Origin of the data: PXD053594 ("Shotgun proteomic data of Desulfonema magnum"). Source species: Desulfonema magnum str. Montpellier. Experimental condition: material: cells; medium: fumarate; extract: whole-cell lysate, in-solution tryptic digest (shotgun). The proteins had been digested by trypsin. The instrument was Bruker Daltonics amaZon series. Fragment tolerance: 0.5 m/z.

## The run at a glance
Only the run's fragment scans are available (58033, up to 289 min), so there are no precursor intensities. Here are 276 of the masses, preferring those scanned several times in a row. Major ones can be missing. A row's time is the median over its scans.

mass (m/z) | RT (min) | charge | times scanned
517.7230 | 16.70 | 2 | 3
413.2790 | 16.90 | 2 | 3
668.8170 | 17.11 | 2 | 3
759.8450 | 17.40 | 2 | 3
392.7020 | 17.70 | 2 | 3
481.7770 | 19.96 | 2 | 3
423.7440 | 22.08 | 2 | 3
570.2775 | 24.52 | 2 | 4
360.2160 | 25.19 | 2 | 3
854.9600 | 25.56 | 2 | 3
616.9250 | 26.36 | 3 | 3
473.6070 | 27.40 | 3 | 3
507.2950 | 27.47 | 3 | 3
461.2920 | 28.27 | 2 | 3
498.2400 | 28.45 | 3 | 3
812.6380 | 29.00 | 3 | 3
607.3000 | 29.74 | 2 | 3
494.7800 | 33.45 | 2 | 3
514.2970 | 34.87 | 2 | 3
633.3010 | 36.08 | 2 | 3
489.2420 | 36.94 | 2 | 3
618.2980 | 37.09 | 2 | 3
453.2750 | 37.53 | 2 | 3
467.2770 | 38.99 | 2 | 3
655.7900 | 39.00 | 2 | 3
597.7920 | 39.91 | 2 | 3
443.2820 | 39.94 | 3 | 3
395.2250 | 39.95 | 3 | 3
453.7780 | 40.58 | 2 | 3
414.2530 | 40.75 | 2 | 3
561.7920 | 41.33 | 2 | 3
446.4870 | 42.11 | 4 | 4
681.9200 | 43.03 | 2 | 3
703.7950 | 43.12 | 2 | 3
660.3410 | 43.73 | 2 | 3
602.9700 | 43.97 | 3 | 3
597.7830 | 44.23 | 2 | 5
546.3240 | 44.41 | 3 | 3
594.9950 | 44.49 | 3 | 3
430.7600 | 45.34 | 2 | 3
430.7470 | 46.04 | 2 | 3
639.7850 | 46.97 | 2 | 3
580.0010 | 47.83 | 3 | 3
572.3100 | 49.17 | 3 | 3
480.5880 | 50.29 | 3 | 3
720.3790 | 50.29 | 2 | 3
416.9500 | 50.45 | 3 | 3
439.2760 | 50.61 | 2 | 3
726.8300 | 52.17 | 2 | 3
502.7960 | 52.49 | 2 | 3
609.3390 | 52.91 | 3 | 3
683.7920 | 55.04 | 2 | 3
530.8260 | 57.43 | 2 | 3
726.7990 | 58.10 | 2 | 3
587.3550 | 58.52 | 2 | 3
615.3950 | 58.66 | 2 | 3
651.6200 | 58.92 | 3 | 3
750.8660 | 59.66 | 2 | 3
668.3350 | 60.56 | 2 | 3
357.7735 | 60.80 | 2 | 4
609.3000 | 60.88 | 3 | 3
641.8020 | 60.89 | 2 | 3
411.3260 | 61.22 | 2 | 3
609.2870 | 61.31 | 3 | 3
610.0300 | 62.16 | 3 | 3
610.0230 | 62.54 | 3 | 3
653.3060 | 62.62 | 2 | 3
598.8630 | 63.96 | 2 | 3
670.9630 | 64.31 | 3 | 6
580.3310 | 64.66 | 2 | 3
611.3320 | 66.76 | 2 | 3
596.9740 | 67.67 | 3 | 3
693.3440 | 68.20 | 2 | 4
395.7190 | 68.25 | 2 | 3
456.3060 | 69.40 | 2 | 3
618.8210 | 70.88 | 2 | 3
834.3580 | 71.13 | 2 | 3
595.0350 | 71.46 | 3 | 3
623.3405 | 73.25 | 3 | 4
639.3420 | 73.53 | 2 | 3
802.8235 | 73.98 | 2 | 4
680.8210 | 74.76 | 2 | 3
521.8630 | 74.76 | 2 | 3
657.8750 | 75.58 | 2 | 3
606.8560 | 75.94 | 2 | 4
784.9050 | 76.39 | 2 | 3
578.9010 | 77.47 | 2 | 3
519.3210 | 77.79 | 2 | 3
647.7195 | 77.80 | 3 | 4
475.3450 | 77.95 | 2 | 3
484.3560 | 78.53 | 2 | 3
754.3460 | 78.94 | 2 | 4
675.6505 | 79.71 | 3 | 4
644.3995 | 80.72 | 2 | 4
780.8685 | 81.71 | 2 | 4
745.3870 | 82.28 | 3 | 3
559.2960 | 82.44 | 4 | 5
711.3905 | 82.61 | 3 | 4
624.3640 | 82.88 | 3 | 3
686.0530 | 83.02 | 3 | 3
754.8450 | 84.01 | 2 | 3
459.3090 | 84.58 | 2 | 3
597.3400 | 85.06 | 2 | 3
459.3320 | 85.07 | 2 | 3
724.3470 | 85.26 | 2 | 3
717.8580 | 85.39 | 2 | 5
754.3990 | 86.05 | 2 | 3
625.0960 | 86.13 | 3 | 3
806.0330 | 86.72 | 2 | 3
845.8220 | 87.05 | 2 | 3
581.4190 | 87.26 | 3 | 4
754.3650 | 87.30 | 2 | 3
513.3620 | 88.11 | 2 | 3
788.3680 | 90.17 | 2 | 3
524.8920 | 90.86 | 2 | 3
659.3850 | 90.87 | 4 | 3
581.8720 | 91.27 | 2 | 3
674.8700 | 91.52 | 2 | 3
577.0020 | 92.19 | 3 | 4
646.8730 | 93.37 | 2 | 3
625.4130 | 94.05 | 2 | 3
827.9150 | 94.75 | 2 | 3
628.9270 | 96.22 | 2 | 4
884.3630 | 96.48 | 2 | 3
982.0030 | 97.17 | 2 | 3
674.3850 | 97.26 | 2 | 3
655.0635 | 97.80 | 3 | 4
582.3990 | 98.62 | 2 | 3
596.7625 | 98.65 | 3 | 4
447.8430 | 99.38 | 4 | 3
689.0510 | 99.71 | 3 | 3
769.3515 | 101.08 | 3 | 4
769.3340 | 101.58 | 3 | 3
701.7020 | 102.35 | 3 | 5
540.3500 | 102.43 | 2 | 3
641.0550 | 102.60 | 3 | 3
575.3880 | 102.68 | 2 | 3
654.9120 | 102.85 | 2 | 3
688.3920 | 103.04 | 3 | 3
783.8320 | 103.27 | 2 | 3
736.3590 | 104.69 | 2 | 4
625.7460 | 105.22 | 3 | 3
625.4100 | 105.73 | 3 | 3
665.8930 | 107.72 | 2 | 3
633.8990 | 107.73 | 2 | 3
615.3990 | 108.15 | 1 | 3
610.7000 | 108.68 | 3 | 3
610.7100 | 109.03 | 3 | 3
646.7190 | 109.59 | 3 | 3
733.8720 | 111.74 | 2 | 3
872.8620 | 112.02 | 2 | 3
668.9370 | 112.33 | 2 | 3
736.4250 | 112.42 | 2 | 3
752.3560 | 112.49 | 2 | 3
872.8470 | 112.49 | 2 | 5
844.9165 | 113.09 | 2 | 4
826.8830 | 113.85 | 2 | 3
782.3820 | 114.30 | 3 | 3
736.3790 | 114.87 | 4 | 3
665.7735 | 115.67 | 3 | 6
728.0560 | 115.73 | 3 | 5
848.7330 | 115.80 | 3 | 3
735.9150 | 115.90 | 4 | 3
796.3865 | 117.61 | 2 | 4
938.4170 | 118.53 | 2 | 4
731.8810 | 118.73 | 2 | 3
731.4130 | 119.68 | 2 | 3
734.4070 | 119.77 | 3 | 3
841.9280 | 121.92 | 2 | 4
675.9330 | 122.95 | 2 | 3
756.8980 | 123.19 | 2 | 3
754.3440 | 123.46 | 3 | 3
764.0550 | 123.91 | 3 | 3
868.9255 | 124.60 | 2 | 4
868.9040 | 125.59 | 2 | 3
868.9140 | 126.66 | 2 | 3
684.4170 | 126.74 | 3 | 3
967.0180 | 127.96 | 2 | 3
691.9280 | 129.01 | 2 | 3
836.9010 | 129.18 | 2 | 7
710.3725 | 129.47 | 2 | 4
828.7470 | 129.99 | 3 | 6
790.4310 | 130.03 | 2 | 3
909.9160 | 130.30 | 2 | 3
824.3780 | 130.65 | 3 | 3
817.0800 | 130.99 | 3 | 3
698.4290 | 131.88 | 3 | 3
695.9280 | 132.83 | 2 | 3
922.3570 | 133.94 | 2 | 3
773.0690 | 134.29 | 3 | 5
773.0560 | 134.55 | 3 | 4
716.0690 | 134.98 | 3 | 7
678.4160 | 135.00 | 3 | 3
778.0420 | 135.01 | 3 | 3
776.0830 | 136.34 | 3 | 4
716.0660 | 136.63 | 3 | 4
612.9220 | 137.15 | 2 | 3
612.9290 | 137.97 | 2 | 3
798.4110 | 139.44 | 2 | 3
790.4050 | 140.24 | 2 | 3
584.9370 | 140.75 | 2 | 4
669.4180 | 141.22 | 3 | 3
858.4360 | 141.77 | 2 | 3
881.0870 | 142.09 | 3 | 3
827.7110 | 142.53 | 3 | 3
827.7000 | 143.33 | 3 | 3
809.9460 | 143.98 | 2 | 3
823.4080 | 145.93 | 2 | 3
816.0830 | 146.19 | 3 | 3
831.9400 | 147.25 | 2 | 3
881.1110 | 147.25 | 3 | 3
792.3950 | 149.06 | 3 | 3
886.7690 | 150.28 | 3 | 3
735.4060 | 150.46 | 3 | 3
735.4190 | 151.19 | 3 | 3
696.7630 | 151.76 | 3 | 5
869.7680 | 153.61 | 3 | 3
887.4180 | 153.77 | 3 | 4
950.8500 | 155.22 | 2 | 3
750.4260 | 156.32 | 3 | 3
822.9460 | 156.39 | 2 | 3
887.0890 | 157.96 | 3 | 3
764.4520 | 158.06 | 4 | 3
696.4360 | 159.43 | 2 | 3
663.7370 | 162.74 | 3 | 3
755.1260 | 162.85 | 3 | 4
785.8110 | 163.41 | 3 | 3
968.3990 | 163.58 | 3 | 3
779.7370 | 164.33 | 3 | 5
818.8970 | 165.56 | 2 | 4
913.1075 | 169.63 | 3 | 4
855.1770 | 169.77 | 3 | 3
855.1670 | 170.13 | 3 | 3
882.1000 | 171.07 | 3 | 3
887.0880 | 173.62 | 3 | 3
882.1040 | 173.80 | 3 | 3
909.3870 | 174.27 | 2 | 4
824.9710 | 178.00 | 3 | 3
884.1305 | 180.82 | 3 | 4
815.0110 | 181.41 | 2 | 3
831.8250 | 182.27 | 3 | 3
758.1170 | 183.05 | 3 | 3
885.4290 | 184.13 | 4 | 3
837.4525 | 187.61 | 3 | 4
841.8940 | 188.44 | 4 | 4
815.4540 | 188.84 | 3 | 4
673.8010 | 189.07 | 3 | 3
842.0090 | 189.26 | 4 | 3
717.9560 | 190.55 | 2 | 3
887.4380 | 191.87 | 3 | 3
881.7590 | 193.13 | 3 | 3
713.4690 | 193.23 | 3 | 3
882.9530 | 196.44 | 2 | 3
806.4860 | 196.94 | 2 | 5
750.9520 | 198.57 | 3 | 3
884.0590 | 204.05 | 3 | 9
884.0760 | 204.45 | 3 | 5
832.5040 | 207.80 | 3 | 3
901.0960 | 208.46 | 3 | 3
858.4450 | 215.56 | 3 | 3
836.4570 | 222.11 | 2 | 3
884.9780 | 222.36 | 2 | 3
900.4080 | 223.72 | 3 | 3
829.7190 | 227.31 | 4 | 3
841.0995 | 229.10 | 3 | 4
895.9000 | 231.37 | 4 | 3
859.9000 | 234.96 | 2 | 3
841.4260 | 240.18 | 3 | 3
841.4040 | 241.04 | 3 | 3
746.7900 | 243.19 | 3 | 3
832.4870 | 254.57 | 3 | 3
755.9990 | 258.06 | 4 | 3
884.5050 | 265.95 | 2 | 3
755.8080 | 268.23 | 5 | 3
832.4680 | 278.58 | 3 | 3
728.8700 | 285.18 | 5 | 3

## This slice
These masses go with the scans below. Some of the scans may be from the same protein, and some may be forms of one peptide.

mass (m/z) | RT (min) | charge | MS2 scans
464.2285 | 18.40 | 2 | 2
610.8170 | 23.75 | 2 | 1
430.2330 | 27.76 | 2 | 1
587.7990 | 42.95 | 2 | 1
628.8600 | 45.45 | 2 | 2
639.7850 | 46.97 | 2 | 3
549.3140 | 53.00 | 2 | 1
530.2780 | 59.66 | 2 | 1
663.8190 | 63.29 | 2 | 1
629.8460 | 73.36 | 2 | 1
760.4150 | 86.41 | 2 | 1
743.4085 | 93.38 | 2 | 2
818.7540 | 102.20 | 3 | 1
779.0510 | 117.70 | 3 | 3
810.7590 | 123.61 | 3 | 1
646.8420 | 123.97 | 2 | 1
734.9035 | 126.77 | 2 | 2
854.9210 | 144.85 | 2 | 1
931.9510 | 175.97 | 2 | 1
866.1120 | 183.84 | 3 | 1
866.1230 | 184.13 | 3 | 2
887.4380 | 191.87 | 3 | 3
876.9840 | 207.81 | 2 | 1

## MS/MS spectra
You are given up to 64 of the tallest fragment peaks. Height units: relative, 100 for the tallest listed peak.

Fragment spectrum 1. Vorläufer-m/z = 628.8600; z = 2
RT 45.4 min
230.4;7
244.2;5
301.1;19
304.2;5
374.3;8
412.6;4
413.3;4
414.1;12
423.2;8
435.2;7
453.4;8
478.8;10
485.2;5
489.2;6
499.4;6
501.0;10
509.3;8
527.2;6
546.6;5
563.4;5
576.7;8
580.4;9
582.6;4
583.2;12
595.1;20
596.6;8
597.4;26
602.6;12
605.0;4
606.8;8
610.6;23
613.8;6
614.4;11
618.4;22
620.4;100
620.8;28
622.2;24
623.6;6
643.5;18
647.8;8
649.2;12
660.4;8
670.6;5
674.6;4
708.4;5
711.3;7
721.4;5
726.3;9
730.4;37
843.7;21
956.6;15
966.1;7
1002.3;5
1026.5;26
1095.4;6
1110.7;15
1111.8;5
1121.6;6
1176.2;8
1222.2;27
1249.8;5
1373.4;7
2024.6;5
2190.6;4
Fragment annotation:
374.3  y3
489.2  y4
546.6  y5
643.5  y6
730.4  y7
843.7  y8
956.6  y9
478.8  y9++
301.1  b3
414.1  b4
527.2  b5
614.4  b6
711.3  b7
1110.7  b11
413.3  y8-H2O++
509.3  b5-H2O
597.4  b6-NH3
499.4  a5
620.8  prec-NH3++
1111.8  b11 13C
Leading candidate: NSVLLSPGDKVK, firm, 99%
From: Ion-translocating oxidoreductase complex, subunit C (rnfC2, A0A975GSK6)

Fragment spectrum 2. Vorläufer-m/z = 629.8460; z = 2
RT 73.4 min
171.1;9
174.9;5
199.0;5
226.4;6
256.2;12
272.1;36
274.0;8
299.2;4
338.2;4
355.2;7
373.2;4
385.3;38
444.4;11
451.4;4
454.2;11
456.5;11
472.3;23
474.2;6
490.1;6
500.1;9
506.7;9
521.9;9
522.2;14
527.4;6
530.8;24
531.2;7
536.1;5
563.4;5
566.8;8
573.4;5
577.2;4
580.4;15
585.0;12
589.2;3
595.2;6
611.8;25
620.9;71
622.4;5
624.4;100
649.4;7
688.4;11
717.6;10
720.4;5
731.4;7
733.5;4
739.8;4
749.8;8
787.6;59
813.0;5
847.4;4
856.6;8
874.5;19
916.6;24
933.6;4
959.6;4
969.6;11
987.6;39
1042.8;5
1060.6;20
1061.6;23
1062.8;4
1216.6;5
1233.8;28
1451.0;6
Fragment annotation:
272.1  y2
385.3  y3
456.5  y4
527.4  y5
624.4  y6
787.6  y7
916.6  y8
1060.6  y10
530.8  y10++
580.4  y11++
256.2  b3
472.3  b5
874.5  b9
987.6  b10
521.9  y10-H2O++
454.2  b5-H2O
856.6  b9-H2O
969.6  b10-H2O
171.1  a2
444.4  a5
959.6  a10
620.9  prec-H2O++
Leading candidate: VVGSEYPAALPR, firm, 99%
From: Ion-translocating oxidoreductase complex, subunit C (rnfC2, A0A975GSK6)

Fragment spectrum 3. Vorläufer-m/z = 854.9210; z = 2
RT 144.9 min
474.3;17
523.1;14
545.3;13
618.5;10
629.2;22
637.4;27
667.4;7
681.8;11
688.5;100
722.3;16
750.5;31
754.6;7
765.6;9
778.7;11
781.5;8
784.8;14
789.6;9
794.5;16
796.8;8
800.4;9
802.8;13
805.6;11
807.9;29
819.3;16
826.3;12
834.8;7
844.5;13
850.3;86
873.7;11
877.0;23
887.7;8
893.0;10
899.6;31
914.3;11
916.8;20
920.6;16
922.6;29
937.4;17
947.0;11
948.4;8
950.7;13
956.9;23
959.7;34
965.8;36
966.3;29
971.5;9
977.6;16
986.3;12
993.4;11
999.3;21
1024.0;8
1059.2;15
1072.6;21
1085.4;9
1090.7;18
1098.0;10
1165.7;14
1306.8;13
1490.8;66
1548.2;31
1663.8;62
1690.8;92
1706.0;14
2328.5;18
Fragment annotation:
474.3  y5
637.4  y6
750.5  y7
920.6  y9
688.5  y13++
1490.8  y14
545.3  b5
789.6  b7
1072.6  b10
1306.8  b12
Leading candidate: AFDPNPFGLIYAGAQK, firm, 99%
From: Phosphoserine aminotransferase (serC, A0A975BW58)

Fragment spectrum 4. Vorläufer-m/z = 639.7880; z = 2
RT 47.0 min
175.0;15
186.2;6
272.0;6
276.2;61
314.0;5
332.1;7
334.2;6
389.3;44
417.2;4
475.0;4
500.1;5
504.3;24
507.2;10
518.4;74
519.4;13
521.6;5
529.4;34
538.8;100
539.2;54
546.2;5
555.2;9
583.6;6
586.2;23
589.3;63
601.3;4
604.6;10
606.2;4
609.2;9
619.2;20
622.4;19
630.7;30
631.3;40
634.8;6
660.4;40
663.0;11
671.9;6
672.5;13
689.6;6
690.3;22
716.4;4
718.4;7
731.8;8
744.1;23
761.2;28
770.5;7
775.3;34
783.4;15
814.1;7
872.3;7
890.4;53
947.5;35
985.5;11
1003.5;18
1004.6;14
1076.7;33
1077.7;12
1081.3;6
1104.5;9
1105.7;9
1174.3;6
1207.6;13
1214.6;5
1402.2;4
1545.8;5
Fragment annotation:
276.2  y2
389.3  y3
518.4  y4
589.3  y5
660.4  y6
775.3  y7
890.4  y8
947.5  y9
1076.7  y10
538.8  y10++
1207.6  y11
604.6  y11++
332.1  b3
504.3  b5
619.2  b6
690.3  b7
761.2  b8
1003.5  b10
1104.5  b11
601.3  b6-H2O
872.3  b9-H2O
985.5  b10-H2O
175.0  a2 or y1
630.7  prec-H2O++
519.4  y4 13C
1004.6  b10 13C
1077.7  y10 13C
Leading candidate: AMEGDDAAEITR, firm, 99%
From: Chaperone protein DnaK (dnaK, A0A975BRW0)

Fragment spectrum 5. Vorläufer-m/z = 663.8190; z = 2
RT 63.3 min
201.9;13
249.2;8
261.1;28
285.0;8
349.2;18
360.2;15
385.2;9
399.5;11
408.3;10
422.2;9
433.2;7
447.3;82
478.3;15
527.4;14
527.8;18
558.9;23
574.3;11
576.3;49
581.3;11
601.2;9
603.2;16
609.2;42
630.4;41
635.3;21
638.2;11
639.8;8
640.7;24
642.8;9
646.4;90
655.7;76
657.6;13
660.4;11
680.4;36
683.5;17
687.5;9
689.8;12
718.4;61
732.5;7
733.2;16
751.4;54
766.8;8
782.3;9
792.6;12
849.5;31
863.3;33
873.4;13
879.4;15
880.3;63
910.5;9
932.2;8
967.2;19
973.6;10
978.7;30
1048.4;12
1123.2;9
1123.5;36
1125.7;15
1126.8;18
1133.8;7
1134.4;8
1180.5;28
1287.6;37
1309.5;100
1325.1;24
Fragment annotation:
261.1  y2
360.2  y3
447.3  y4
576.3  y5
718.4  y7
849.5  y8
978.7  y9
1125.7  y10
201.9  b2
349.2  b3
478.3  b4
609.2  b5
680.4  b6
751.4  b7
880.3  b8
967.2  b9
1180.5  b11
733.2  b7-H2O
1048.4  b10-H2O
581.3  a5
655.7  prec-NH3++
Leading candidate: NSFEMAAESVNK, firm, 99%
From: Leucine-binding domain-containing protein (dnm_022760, A0A975BJ24)

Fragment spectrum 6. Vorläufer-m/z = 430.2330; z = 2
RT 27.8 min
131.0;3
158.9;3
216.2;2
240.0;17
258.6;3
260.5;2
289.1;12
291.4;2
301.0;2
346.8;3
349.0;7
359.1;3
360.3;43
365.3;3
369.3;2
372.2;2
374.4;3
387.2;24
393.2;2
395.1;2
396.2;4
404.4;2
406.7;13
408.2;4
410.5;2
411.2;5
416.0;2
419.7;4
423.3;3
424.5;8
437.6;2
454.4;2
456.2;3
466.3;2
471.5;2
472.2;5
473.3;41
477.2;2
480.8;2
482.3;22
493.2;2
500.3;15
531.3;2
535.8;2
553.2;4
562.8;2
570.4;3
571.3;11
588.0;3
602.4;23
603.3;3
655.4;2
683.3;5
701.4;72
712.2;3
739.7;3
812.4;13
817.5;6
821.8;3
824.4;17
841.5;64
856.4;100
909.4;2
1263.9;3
Fragment annotation:
289.1  y2
360.3  y3
473.3  y4
602.4  y5
701.4  y6
387.2  b4
500.3  b5
571.3  b6
456.2  y4-NH3
683.3  y6-H2O
369.3  b4-H2O
482.3  b5-H2O
131.0  a2
603.3  y5 13C
Leading candidate: ASVELANR, firm, 99%
From: 4Fe-4S dicluster domain-containing protein (dnm_036620, A0A975GP77)

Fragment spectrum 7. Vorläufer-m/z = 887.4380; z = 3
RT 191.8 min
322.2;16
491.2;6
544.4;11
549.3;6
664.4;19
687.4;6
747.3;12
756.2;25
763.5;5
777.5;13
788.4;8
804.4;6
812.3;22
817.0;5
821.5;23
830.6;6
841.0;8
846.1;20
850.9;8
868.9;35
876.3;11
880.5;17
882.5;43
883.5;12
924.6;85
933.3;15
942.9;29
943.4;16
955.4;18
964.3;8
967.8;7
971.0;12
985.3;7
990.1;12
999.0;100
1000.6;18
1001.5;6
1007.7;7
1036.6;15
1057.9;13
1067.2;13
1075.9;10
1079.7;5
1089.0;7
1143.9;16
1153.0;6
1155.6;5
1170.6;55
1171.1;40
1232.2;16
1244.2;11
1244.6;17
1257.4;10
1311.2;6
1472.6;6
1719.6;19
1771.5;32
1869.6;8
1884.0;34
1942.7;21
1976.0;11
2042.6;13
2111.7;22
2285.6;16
Fragment annotation:
322.2  y2
549.3  y4
664.4  y5
777.5  y6
924.6  y7
756.2  b13++
812.3  b14++
868.9  b15++
1884.0  b16
942.9  b16++
999.0  b17++
990.1  b17-H2O++
Leading candidate: AAEYFRDEEGQDVLIFIDNIFR, good, 90%
From: ATP synthase subunit beta (atpD, A0A975BXK7)

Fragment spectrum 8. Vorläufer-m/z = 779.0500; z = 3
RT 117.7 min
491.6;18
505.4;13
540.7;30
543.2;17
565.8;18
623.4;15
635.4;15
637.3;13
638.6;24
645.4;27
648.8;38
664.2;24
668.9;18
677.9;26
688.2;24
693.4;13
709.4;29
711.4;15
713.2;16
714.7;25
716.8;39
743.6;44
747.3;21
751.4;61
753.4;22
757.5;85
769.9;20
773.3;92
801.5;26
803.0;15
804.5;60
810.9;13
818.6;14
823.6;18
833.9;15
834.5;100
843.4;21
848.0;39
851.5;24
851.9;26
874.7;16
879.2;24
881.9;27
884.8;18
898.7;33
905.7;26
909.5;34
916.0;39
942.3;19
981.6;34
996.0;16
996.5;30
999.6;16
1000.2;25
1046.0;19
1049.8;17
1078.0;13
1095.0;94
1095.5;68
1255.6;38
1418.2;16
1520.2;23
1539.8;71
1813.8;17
Fragment annotation:
505.4  y4
747.3  y6
834.5  y7
981.6  y8
491.6  y8++
753.4  y13++
810.9  y14++
881.9  y16++
1255.6  b12
677.9  b13++
751.4  b14++
851.9  b16++
916.0  b17++
996.0  b18++
1095.0  b20++
668.9  b13-H2O++
773.3  prec-H2O+++
Leading candidate: TLVVC[+57.0215]AADNDPVVFSNQC[+57.0215]VVK, good, 90%
From: Ion-translocating oxidoreductase complex, subunit C (rnfC2, A0A975GSK6)

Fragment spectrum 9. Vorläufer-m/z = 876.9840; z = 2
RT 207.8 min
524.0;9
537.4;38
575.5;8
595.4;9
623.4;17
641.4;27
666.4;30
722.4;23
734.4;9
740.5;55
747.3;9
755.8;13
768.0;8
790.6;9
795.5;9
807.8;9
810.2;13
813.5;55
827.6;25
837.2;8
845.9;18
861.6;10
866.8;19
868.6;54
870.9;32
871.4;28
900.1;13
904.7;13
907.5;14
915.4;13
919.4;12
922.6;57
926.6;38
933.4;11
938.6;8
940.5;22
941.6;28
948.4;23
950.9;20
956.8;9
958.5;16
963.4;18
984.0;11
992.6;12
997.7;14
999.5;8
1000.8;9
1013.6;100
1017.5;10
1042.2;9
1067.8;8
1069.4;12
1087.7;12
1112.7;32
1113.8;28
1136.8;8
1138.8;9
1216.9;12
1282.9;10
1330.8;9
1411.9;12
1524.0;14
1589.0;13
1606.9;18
Fragment annotation:
537.4  y4
666.4  y5
813.5  y6
926.6  y7
1013.6  y8
1112.7  y9
1282.9  y11
1411.9  y12
641.4  b6
740.5  b7
827.6  b8
940.5  b9
1087.7  b10
1216.9  b11
1330.8  b12
1606.9  b14
795.5  y6-H2O
623.4  b6-H2O
722.4  b7-H2O
922.6  b9-H2O
1589.0  b14-H2O
1113.8  y9 13C
Leading candidate: ELVEGIVSLFENYLK, firm, 99%
From: ATP phosphoribosyltransferase (hisG1, A0A975BTH6)

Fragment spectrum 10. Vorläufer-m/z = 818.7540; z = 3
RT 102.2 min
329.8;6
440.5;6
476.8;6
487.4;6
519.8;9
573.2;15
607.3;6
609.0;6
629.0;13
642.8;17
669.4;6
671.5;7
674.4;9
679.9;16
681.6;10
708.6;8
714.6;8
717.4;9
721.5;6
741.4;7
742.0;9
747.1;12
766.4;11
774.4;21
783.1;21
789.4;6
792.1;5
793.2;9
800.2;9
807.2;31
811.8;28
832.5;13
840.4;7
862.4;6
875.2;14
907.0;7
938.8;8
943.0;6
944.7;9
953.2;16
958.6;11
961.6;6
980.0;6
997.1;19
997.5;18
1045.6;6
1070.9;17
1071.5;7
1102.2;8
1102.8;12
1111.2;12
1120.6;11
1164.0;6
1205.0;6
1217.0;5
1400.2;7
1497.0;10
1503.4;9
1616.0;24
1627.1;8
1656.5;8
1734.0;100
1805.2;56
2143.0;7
Fragment annotation:
519.8  y9++
717.4  y13++
1734.0  y16
1805.2  y17
997.1  y19++
1070.9  y20++
747.1  y21+++
721.5  b7
944.7  y18-H2O++
1111.2  y21-H2O++
800.2  b16-H2O++
774.4  y14++ or b8-H2O
Leading candidate: SQVFSTAADNQPAVSIHVLQGER, good, 90%
From: Chaperone protein DnaK (dnaK, A0A975BRW0)

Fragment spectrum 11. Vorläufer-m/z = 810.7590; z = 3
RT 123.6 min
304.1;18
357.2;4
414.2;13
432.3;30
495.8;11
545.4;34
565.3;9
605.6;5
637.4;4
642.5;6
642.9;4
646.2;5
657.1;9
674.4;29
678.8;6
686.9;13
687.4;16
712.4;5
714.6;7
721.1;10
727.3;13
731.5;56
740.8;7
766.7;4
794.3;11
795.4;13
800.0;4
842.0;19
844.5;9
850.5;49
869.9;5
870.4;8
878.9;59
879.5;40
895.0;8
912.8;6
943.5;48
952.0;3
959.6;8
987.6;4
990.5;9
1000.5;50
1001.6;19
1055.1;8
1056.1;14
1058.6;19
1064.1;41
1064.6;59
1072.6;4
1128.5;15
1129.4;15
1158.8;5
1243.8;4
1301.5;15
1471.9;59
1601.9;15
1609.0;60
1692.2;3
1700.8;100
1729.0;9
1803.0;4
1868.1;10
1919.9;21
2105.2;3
Fragment annotation:
304.1  y2
432.3  y3
545.4  y4
674.4  y5
731.5  y6
844.5  y7
959.6  y8
1058.6  y9
565.3  y10++
721.1  y13++
895.0  y16++
642.5  b6
990.5  b9
495.8  b9++
686.9  b13++
1471.9  b14
794.3  b15++
850.5  b16++
878.9  b17++
943.5  b18++
1000.5  b19++
1064.1  b20++
414.2  y3-H2O
869.9  b17-H2O++
1868.1  b18-H2O
1055.1  b20-H2O++
1128.5  b21++ or y21-H2O++
Leading candidate: RMPSAVGYQPTLAVDLGELQER, firm, 99%
From: ATP synthase subunit beta (atpD, A0A975BXK7)

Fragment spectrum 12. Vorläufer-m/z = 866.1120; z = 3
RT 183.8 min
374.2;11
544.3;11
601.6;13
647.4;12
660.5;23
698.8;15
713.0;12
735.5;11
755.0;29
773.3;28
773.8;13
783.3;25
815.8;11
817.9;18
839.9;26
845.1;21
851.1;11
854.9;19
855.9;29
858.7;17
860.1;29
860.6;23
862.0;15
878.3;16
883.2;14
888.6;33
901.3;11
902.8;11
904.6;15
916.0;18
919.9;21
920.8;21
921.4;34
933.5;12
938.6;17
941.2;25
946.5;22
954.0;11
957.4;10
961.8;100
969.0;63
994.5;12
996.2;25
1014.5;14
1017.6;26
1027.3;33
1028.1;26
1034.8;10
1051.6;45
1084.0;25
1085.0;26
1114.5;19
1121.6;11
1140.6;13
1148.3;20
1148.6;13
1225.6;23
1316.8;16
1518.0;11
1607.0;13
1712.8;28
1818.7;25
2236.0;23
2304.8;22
Fragment annotation:
660.5  y6
888.6  y8
1051.6  y9
698.8  y12++
755.0  y13++
839.9  y15++
904.6  y16++
961.8  y17++
1027.3  y18++
1084.0  y19++
1148.3  y20++
544.3  b5
601.6  b11++
1316.8  b12
773.3  b14++
854.9  b15++
919.9  b16++
969.0  b17++
2236.0  b20
1225.6  b22++
901.3  b8-NH3
1014.5  b9-NH3
647.4  a6
860.1  prec-H2O+++
Leading candidate: GPFEIMNEIGIDKTYEVVEAITK, firm, 99%
From: enoyl-CoA hydratase (dnm_055620, A0A975BPW0)

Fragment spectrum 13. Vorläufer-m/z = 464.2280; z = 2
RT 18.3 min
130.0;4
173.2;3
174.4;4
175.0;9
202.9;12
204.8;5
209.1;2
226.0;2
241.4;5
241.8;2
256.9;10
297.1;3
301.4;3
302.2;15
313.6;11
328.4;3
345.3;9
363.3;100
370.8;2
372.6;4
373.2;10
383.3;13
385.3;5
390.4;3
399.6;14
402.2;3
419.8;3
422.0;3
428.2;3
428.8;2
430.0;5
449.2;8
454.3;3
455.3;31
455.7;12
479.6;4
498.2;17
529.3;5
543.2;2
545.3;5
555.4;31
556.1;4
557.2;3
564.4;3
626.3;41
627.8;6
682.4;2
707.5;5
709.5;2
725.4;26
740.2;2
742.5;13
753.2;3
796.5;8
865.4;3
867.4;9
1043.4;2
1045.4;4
Fragment annotation:
383.3  y3
498.2  y4
555.4  y5
626.3  y6
313.6  y6++
725.4  y7
363.3  y7++
796.5  y8
202.9  b2
302.2  b3
373.2  b4
545.3  b6
682.4  b7
753.2  b8
402.2  a5
175.0  a2 or y1
455.3  prec-H2O++
Leading candidate: MAVAGDHAR, firm, 99%
From: Anaerobic cobalt chelatase (dnm_048060, A0A975BN45)

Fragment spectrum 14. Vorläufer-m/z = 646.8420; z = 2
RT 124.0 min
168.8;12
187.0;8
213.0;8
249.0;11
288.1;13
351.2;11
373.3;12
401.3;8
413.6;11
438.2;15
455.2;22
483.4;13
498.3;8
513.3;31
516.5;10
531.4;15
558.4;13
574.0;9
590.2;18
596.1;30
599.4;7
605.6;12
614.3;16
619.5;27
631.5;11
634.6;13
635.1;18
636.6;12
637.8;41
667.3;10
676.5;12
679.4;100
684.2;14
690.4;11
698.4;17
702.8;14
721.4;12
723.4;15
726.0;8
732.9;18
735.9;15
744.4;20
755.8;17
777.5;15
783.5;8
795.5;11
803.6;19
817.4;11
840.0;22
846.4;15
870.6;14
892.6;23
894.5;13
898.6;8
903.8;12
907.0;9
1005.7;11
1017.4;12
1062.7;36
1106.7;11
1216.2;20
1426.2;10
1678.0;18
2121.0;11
Fragment annotation:
516.5  y4
679.4  y5
1062.7  y9
288.1  b3
614.3  b6
777.5  b7
213.0  b2-H2O
373.3  a4
892.6  y7 or b8
1005.7  y8 or b9
637.8  prec-H2O++
Leading candidate: TEGLNVYDILR, firm, 99%
From: Large ribosomal subunit protein uL4 (rplD, A0A975BGM2)

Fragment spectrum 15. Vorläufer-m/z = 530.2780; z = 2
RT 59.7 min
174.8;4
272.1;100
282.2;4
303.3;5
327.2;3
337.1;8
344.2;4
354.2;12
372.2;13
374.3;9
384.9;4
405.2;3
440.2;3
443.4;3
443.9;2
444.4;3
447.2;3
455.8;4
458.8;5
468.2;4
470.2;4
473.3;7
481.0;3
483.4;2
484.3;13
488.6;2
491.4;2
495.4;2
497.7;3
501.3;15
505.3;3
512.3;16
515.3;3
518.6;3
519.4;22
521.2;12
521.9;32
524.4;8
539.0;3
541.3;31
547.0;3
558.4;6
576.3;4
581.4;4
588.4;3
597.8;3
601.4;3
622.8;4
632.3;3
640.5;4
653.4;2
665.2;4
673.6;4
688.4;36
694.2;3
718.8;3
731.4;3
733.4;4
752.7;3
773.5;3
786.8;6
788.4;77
Fragment annotation:
272.1  y2
484.3  y4
541.3  y5
688.4  y6
372.2  b5
519.4  b6
576.3  b7
788.4  b9
354.2  b5-H2O
501.3  b6-H2O
558.4  b7-H2O
521.2  prec-H2O++
Leading candidate: GGGSIFGPDPR, firm, 99%
From: Large ribosomal subunit protein uL4 (rplD, A0A975BGM2)

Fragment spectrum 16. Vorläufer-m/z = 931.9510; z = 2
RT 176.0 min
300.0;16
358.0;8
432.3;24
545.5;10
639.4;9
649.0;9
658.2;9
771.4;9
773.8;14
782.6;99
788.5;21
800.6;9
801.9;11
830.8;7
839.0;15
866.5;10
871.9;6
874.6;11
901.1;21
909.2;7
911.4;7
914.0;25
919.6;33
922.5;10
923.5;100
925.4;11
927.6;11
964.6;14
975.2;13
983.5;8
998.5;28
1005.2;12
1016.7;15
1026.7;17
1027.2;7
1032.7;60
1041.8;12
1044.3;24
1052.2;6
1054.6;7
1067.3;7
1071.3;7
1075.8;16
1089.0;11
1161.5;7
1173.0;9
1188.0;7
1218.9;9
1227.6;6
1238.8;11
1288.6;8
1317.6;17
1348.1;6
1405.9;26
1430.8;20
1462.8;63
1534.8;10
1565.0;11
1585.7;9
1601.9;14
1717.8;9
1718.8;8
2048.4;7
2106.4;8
Fragment annotation:
432.3  y4
545.5  y5
788.5  y7
919.6  y8
1032.7  y9
1405.9  y12
1462.8  y13
782.6  y14++
839.0  y15++
300.0  b2
1075.8  b9
1601.9  b14
771.4  y7-NH3
Leading candidate: WLTGPFEIMNEIGIDK, firm, 99%
From: enoyl-CoA hydratase (dnm_055620, A0A975BPW0)

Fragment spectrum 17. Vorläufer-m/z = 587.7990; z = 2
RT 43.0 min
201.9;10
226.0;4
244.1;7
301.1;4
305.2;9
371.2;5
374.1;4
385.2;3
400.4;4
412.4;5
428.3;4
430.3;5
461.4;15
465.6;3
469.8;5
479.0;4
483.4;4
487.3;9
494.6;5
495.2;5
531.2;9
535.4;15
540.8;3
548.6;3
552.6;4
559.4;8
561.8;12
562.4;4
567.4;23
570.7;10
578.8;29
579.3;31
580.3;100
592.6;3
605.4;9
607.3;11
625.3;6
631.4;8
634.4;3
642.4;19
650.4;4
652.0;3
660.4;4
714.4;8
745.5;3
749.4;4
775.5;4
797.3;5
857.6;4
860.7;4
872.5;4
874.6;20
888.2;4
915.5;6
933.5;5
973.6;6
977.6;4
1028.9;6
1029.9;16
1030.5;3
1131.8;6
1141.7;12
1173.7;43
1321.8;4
Fragment annotation:
461.4  y4
631.4  y6
745.5  y7
874.6  y8
973.6  y9
487.3  y9++
430.3  b4
714.4  b7
915.5  b9
857.6  y8-NH3
535.4  y10-H2O++
578.8  prec-H2O++
Leading candidate: SNVENGISNIK, firm, 99%
From: Chaperone protein DnaK (dnaK, A0A975BRW0)

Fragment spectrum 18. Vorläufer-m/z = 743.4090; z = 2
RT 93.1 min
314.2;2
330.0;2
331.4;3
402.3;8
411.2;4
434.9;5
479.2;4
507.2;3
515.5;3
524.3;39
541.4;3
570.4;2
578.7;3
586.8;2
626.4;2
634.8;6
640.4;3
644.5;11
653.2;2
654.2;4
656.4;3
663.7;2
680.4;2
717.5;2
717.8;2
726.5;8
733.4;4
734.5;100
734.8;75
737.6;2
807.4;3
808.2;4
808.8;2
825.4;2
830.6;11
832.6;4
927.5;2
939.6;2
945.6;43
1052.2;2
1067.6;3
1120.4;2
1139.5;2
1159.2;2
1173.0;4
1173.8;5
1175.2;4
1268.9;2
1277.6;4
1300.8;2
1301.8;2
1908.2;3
Fragment annotation:
331.4  y3
402.3  y4
515.5  y5
644.5  y6
830.6  y8
945.6  y9
1300.8  y12
314.2  b3
541.4  b5
656.4  b6
1268.9  b12
626.4  y6-H2O
411.2  b4-NH3
524.3  b5-NH3
825.4  b8-NH3
1067.6  b10-NH3
734.5  prec-H2O++
1301.8  y12 13C
Leading candidate: QGQNLDSVEIALAK, firm, 99%
From: Anaerobic cobalt chelatase (dnm_048060, A0A975BN45)

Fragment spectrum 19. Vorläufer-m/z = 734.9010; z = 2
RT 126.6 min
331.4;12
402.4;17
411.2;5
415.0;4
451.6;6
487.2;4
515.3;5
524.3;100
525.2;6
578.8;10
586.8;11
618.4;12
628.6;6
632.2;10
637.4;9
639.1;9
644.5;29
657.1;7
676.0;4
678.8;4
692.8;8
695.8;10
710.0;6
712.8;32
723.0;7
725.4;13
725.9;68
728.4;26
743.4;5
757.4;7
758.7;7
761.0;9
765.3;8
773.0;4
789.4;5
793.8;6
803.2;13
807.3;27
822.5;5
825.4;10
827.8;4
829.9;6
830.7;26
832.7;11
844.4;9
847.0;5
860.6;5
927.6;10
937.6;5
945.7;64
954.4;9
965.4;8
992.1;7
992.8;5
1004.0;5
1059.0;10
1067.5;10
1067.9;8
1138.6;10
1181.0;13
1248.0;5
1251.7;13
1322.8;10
Relative to scan 18, the neutral mass is about 17.02 Da lighter. The peaks in common include that scan's y3, y4, y6, y8 and y9. Shifted by that mass: scan 18's b5 to 524.3, b6 to 639.1, b12 to 1251.7.
Fragment annotation:
331.4  y3
402.4  y4
644.5  y6
743.4  y7
830.7  y8
945.7  y9
411.2  b4
524.3  b5
639.1  b6
825.4  b8
954.4  b9
1067.5  b10
1138.6  b11
1251.7  b12
1322.8  b13
927.6  y9-H2O
937.6  b9-NH3
725.9  prec-H2O++
525.2  b5 13C
Leading candidate: [-17.0265]-QGQNLDSVEIALAK, firm, 99%
From: Anaerobic cobalt chelatase (dnm_048060, A0A975BN45)

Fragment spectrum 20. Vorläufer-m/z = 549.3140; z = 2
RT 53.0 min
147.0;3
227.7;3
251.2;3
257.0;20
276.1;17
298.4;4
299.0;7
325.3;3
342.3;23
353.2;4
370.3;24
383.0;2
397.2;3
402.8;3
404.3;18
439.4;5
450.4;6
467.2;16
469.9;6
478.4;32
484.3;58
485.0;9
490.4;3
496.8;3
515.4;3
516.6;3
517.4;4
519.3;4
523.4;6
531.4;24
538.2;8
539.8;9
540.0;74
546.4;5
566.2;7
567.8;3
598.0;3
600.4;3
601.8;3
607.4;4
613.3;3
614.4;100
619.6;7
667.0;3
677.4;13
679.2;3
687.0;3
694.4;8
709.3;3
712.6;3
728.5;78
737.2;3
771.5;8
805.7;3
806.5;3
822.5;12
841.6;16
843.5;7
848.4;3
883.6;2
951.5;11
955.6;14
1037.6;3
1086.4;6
Fragment annotation:
276.1  y2
404.3  y3
517.4  y4
614.4  y5
728.5  y6
841.6  y7
955.6  y8
478.4  y8++
257.0  b3
370.3  b4
484.3  b5
694.4  b7
822.5  b8
951.5  b9
353.2  b4-NH3
467.2  b5-NH3
677.4  b7-NH3
342.3  a4
540.0  prec-H2O++
Leading candidate: AANLNPLQEK, firm, 99%
From: 4Fe-4S dicluster domain-containing protein (dnm_036620, A0A975GP77)

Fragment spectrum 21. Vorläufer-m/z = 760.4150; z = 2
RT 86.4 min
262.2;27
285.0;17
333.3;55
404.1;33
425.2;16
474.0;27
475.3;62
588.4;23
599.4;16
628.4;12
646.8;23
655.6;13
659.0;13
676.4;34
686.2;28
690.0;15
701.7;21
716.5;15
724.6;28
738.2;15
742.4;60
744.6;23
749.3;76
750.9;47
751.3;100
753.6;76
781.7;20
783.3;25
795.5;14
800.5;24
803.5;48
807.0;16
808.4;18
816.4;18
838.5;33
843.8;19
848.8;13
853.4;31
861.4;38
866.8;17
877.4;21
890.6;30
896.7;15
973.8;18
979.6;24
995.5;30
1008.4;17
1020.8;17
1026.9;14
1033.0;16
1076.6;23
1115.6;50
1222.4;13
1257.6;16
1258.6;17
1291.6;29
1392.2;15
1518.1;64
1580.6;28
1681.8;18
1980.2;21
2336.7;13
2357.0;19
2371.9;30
Fragment annotation:
262.2  y2
333.3  y3
404.1  y4
475.3  y5
588.4  y6
803.5  y8
890.6  y9
1076.6  y11
646.8  y13++
716.5  b7
1115.6  b11
1257.6  b13
425.2  b4-H2O
751.3  prec-H2O++
Leading candidate: LISESVSQSLAAASR as its M+1 isotope, firm, 99%
From: a variant or close relative of 4Fe-4S dicluster domain-containing protein (dnm_036620, A0A975GP77)

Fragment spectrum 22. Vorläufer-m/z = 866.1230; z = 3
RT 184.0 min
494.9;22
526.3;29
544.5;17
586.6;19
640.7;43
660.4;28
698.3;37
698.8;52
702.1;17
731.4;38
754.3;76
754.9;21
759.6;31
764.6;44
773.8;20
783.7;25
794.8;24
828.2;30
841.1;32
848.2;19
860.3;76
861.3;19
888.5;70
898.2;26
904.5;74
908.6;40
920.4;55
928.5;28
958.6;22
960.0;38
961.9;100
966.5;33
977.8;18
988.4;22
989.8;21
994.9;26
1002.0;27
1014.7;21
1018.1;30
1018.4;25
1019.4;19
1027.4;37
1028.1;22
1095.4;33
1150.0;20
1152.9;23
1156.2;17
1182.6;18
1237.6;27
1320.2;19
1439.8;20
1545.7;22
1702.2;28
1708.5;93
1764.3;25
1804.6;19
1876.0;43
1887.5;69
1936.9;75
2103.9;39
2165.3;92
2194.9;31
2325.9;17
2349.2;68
The same precursor as scan 12 and at about the same time. Shared peaks include scan 12's y6, y8, y12++, y13++, y16++, y17++ and y18++.
Fragment annotation:
660.4  y6
759.6  y7
888.5  y8
1152.9  y10
640.7  y11++
698.8  y12++
754.9  y13++
783.7  y14++
904.5  y16++
961.9  y17++
1027.4  y18++
1545.7  b14
773.8  b14++
1936.9  b17
2165.3  b19
2349.2  b21
764.6  b14-H2O++
960.0  b17-H2O++
526.3  b5-H2O or y9++
1018.4  b18++ or y18-H2O++
860.3  prec-H2O+++
Leading candidate: GPFEIMNEIGIDKTYEVVEAITK, firm, 99%
From: enoyl-CoA hydratase (dnm_055620, A0A975BPW0)

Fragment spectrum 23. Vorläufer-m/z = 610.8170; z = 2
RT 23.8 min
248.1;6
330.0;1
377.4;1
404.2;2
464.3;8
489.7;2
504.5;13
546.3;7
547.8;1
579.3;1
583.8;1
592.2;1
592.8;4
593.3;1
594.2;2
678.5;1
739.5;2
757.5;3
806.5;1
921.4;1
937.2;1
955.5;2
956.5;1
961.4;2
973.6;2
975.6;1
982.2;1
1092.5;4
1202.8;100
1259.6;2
Fragment annotation:
248.1  y2
464.3  y4
489.7  y9++
546.3  y10++
757.5  b7
973.6  b9
739.5  b7-H2O
955.5  b9-H2O
Leading candidate: ELGDKVDSETK, firm, 99%
From: Chaperone protein DnaK (dnaK, A0A975BRW0)

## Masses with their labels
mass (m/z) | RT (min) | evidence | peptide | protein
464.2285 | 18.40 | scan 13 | MAVAGDHAR | Anaerobic cobalt chelatase (A0A975BN45)
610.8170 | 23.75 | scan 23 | ELGDKVDSETK | dnaK
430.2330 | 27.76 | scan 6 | ASVELANR | 4Fe-4S dicluster domain-containing protein (A0A975GP77)
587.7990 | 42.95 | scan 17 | SNVENGISNIK | dnaK
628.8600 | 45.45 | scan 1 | NSVLLSPGDKVK | rnfC2
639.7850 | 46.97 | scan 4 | AMEGDDAAEITR | dnaK
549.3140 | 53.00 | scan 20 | AANLNPLQEK | 4Fe-4S dicluster domain-containing protein (A0A975GP77)
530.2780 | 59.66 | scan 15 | GGGSIFGPDPR | rplD
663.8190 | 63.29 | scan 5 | NSFEMAAESVNK | Leucine-binding domain-containing protein (A0A975BJ24)
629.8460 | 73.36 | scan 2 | VVGSEYPAALPR | rnfC2
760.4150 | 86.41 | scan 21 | LISESVSQSLAAASR as its M+1 isotope | a variant or close relative of 4Fe-4S dicluster domain-containing protein (A0A975GP77)
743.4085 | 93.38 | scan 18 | QGQNLDSVEIALAK | Anaerobic cobalt chelatase (A0A975BN45)
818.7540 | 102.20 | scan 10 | SQVFSTAADNQPAVSIHVLQGER | dnaK
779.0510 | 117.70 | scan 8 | TLVVC[+57.0215]AADNDPVVFSNQC[+57.0215]VVK | rnfC2
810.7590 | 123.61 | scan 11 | RMPSAVGYQPTLAVDLGELQER | atpD
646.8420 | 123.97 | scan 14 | TEGLNVYDILR | rplD
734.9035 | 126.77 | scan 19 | [-17.0265]-QGQNLDSVEIALAK | Anaerobic cobalt chelatase (A0A975BN45)
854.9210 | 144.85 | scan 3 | AFDPNPFGLIYAGAQK | serC
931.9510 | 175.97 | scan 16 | WLTGPFEIMNEIGIDK | enoyl-CoA hydratase (A0A975BPW0)
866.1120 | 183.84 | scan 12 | GPFEIMNEIGIDKTYEVVEAITK | enoyl-CoA hydratase (A0A975BPW0)
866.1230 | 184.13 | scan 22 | GPFEIMNEIGIDKTYEVVEAITK | enoyl-CoA hydratase (A0A975BPW0)
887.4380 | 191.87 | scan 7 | AAEYFRDEEGQDVLIFIDNIFR | atpD
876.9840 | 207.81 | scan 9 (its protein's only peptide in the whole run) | ELVEGIVSLFENYLK | hisG1 (rests on one peptide)

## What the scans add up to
- Scans 1, 2 and 8: 3 peptides of Ion-translocating oxidoreductase complex, subunit C (rnfC2, A0A975GSK6). These scans cover residues 47-58, 149-169 and 216-227 of its 430 residues.
- Scans 4, 10, 17 and 23: 4 peptides of Chaperone protein DnaK (dnaK, A0A975BRW0). These scans cover residues 404-426, 533-554 and 556-567 of its 630 residues.
- Scans 6, 20 and 21: 3 peptides of 4Fe-4S dicluster domain-containing protein (dnm_036620, A0A975GP77) or of its close relatives.
- Scans 7 and 11: 2 peptides of ATP synthase subunit beta (atpD, A0A975BXK7). These scans cover residues 234-255 and 269-290 of its 471 residues.
- Scans 12, 16 and 22: 2 peptides of enoyl-CoA hydratase (dnm_055620, A0A975BPW0). These scans cover residues 322-347 of its 679 residues.
- Scans 13, 18 and 19: 2 peptides of Anaerobic cobalt chelatase (dnm_048060, A0A975BN45). These scans cover residues 85-98 and 235-243 of its 293 residues.
- Scans 14 and 15: 2 peptides of Large ribosomal subunit protein uL4 (rplD, A0A975BGM2). These scans cover residues 85-95 and 177-187 of its 207 residues.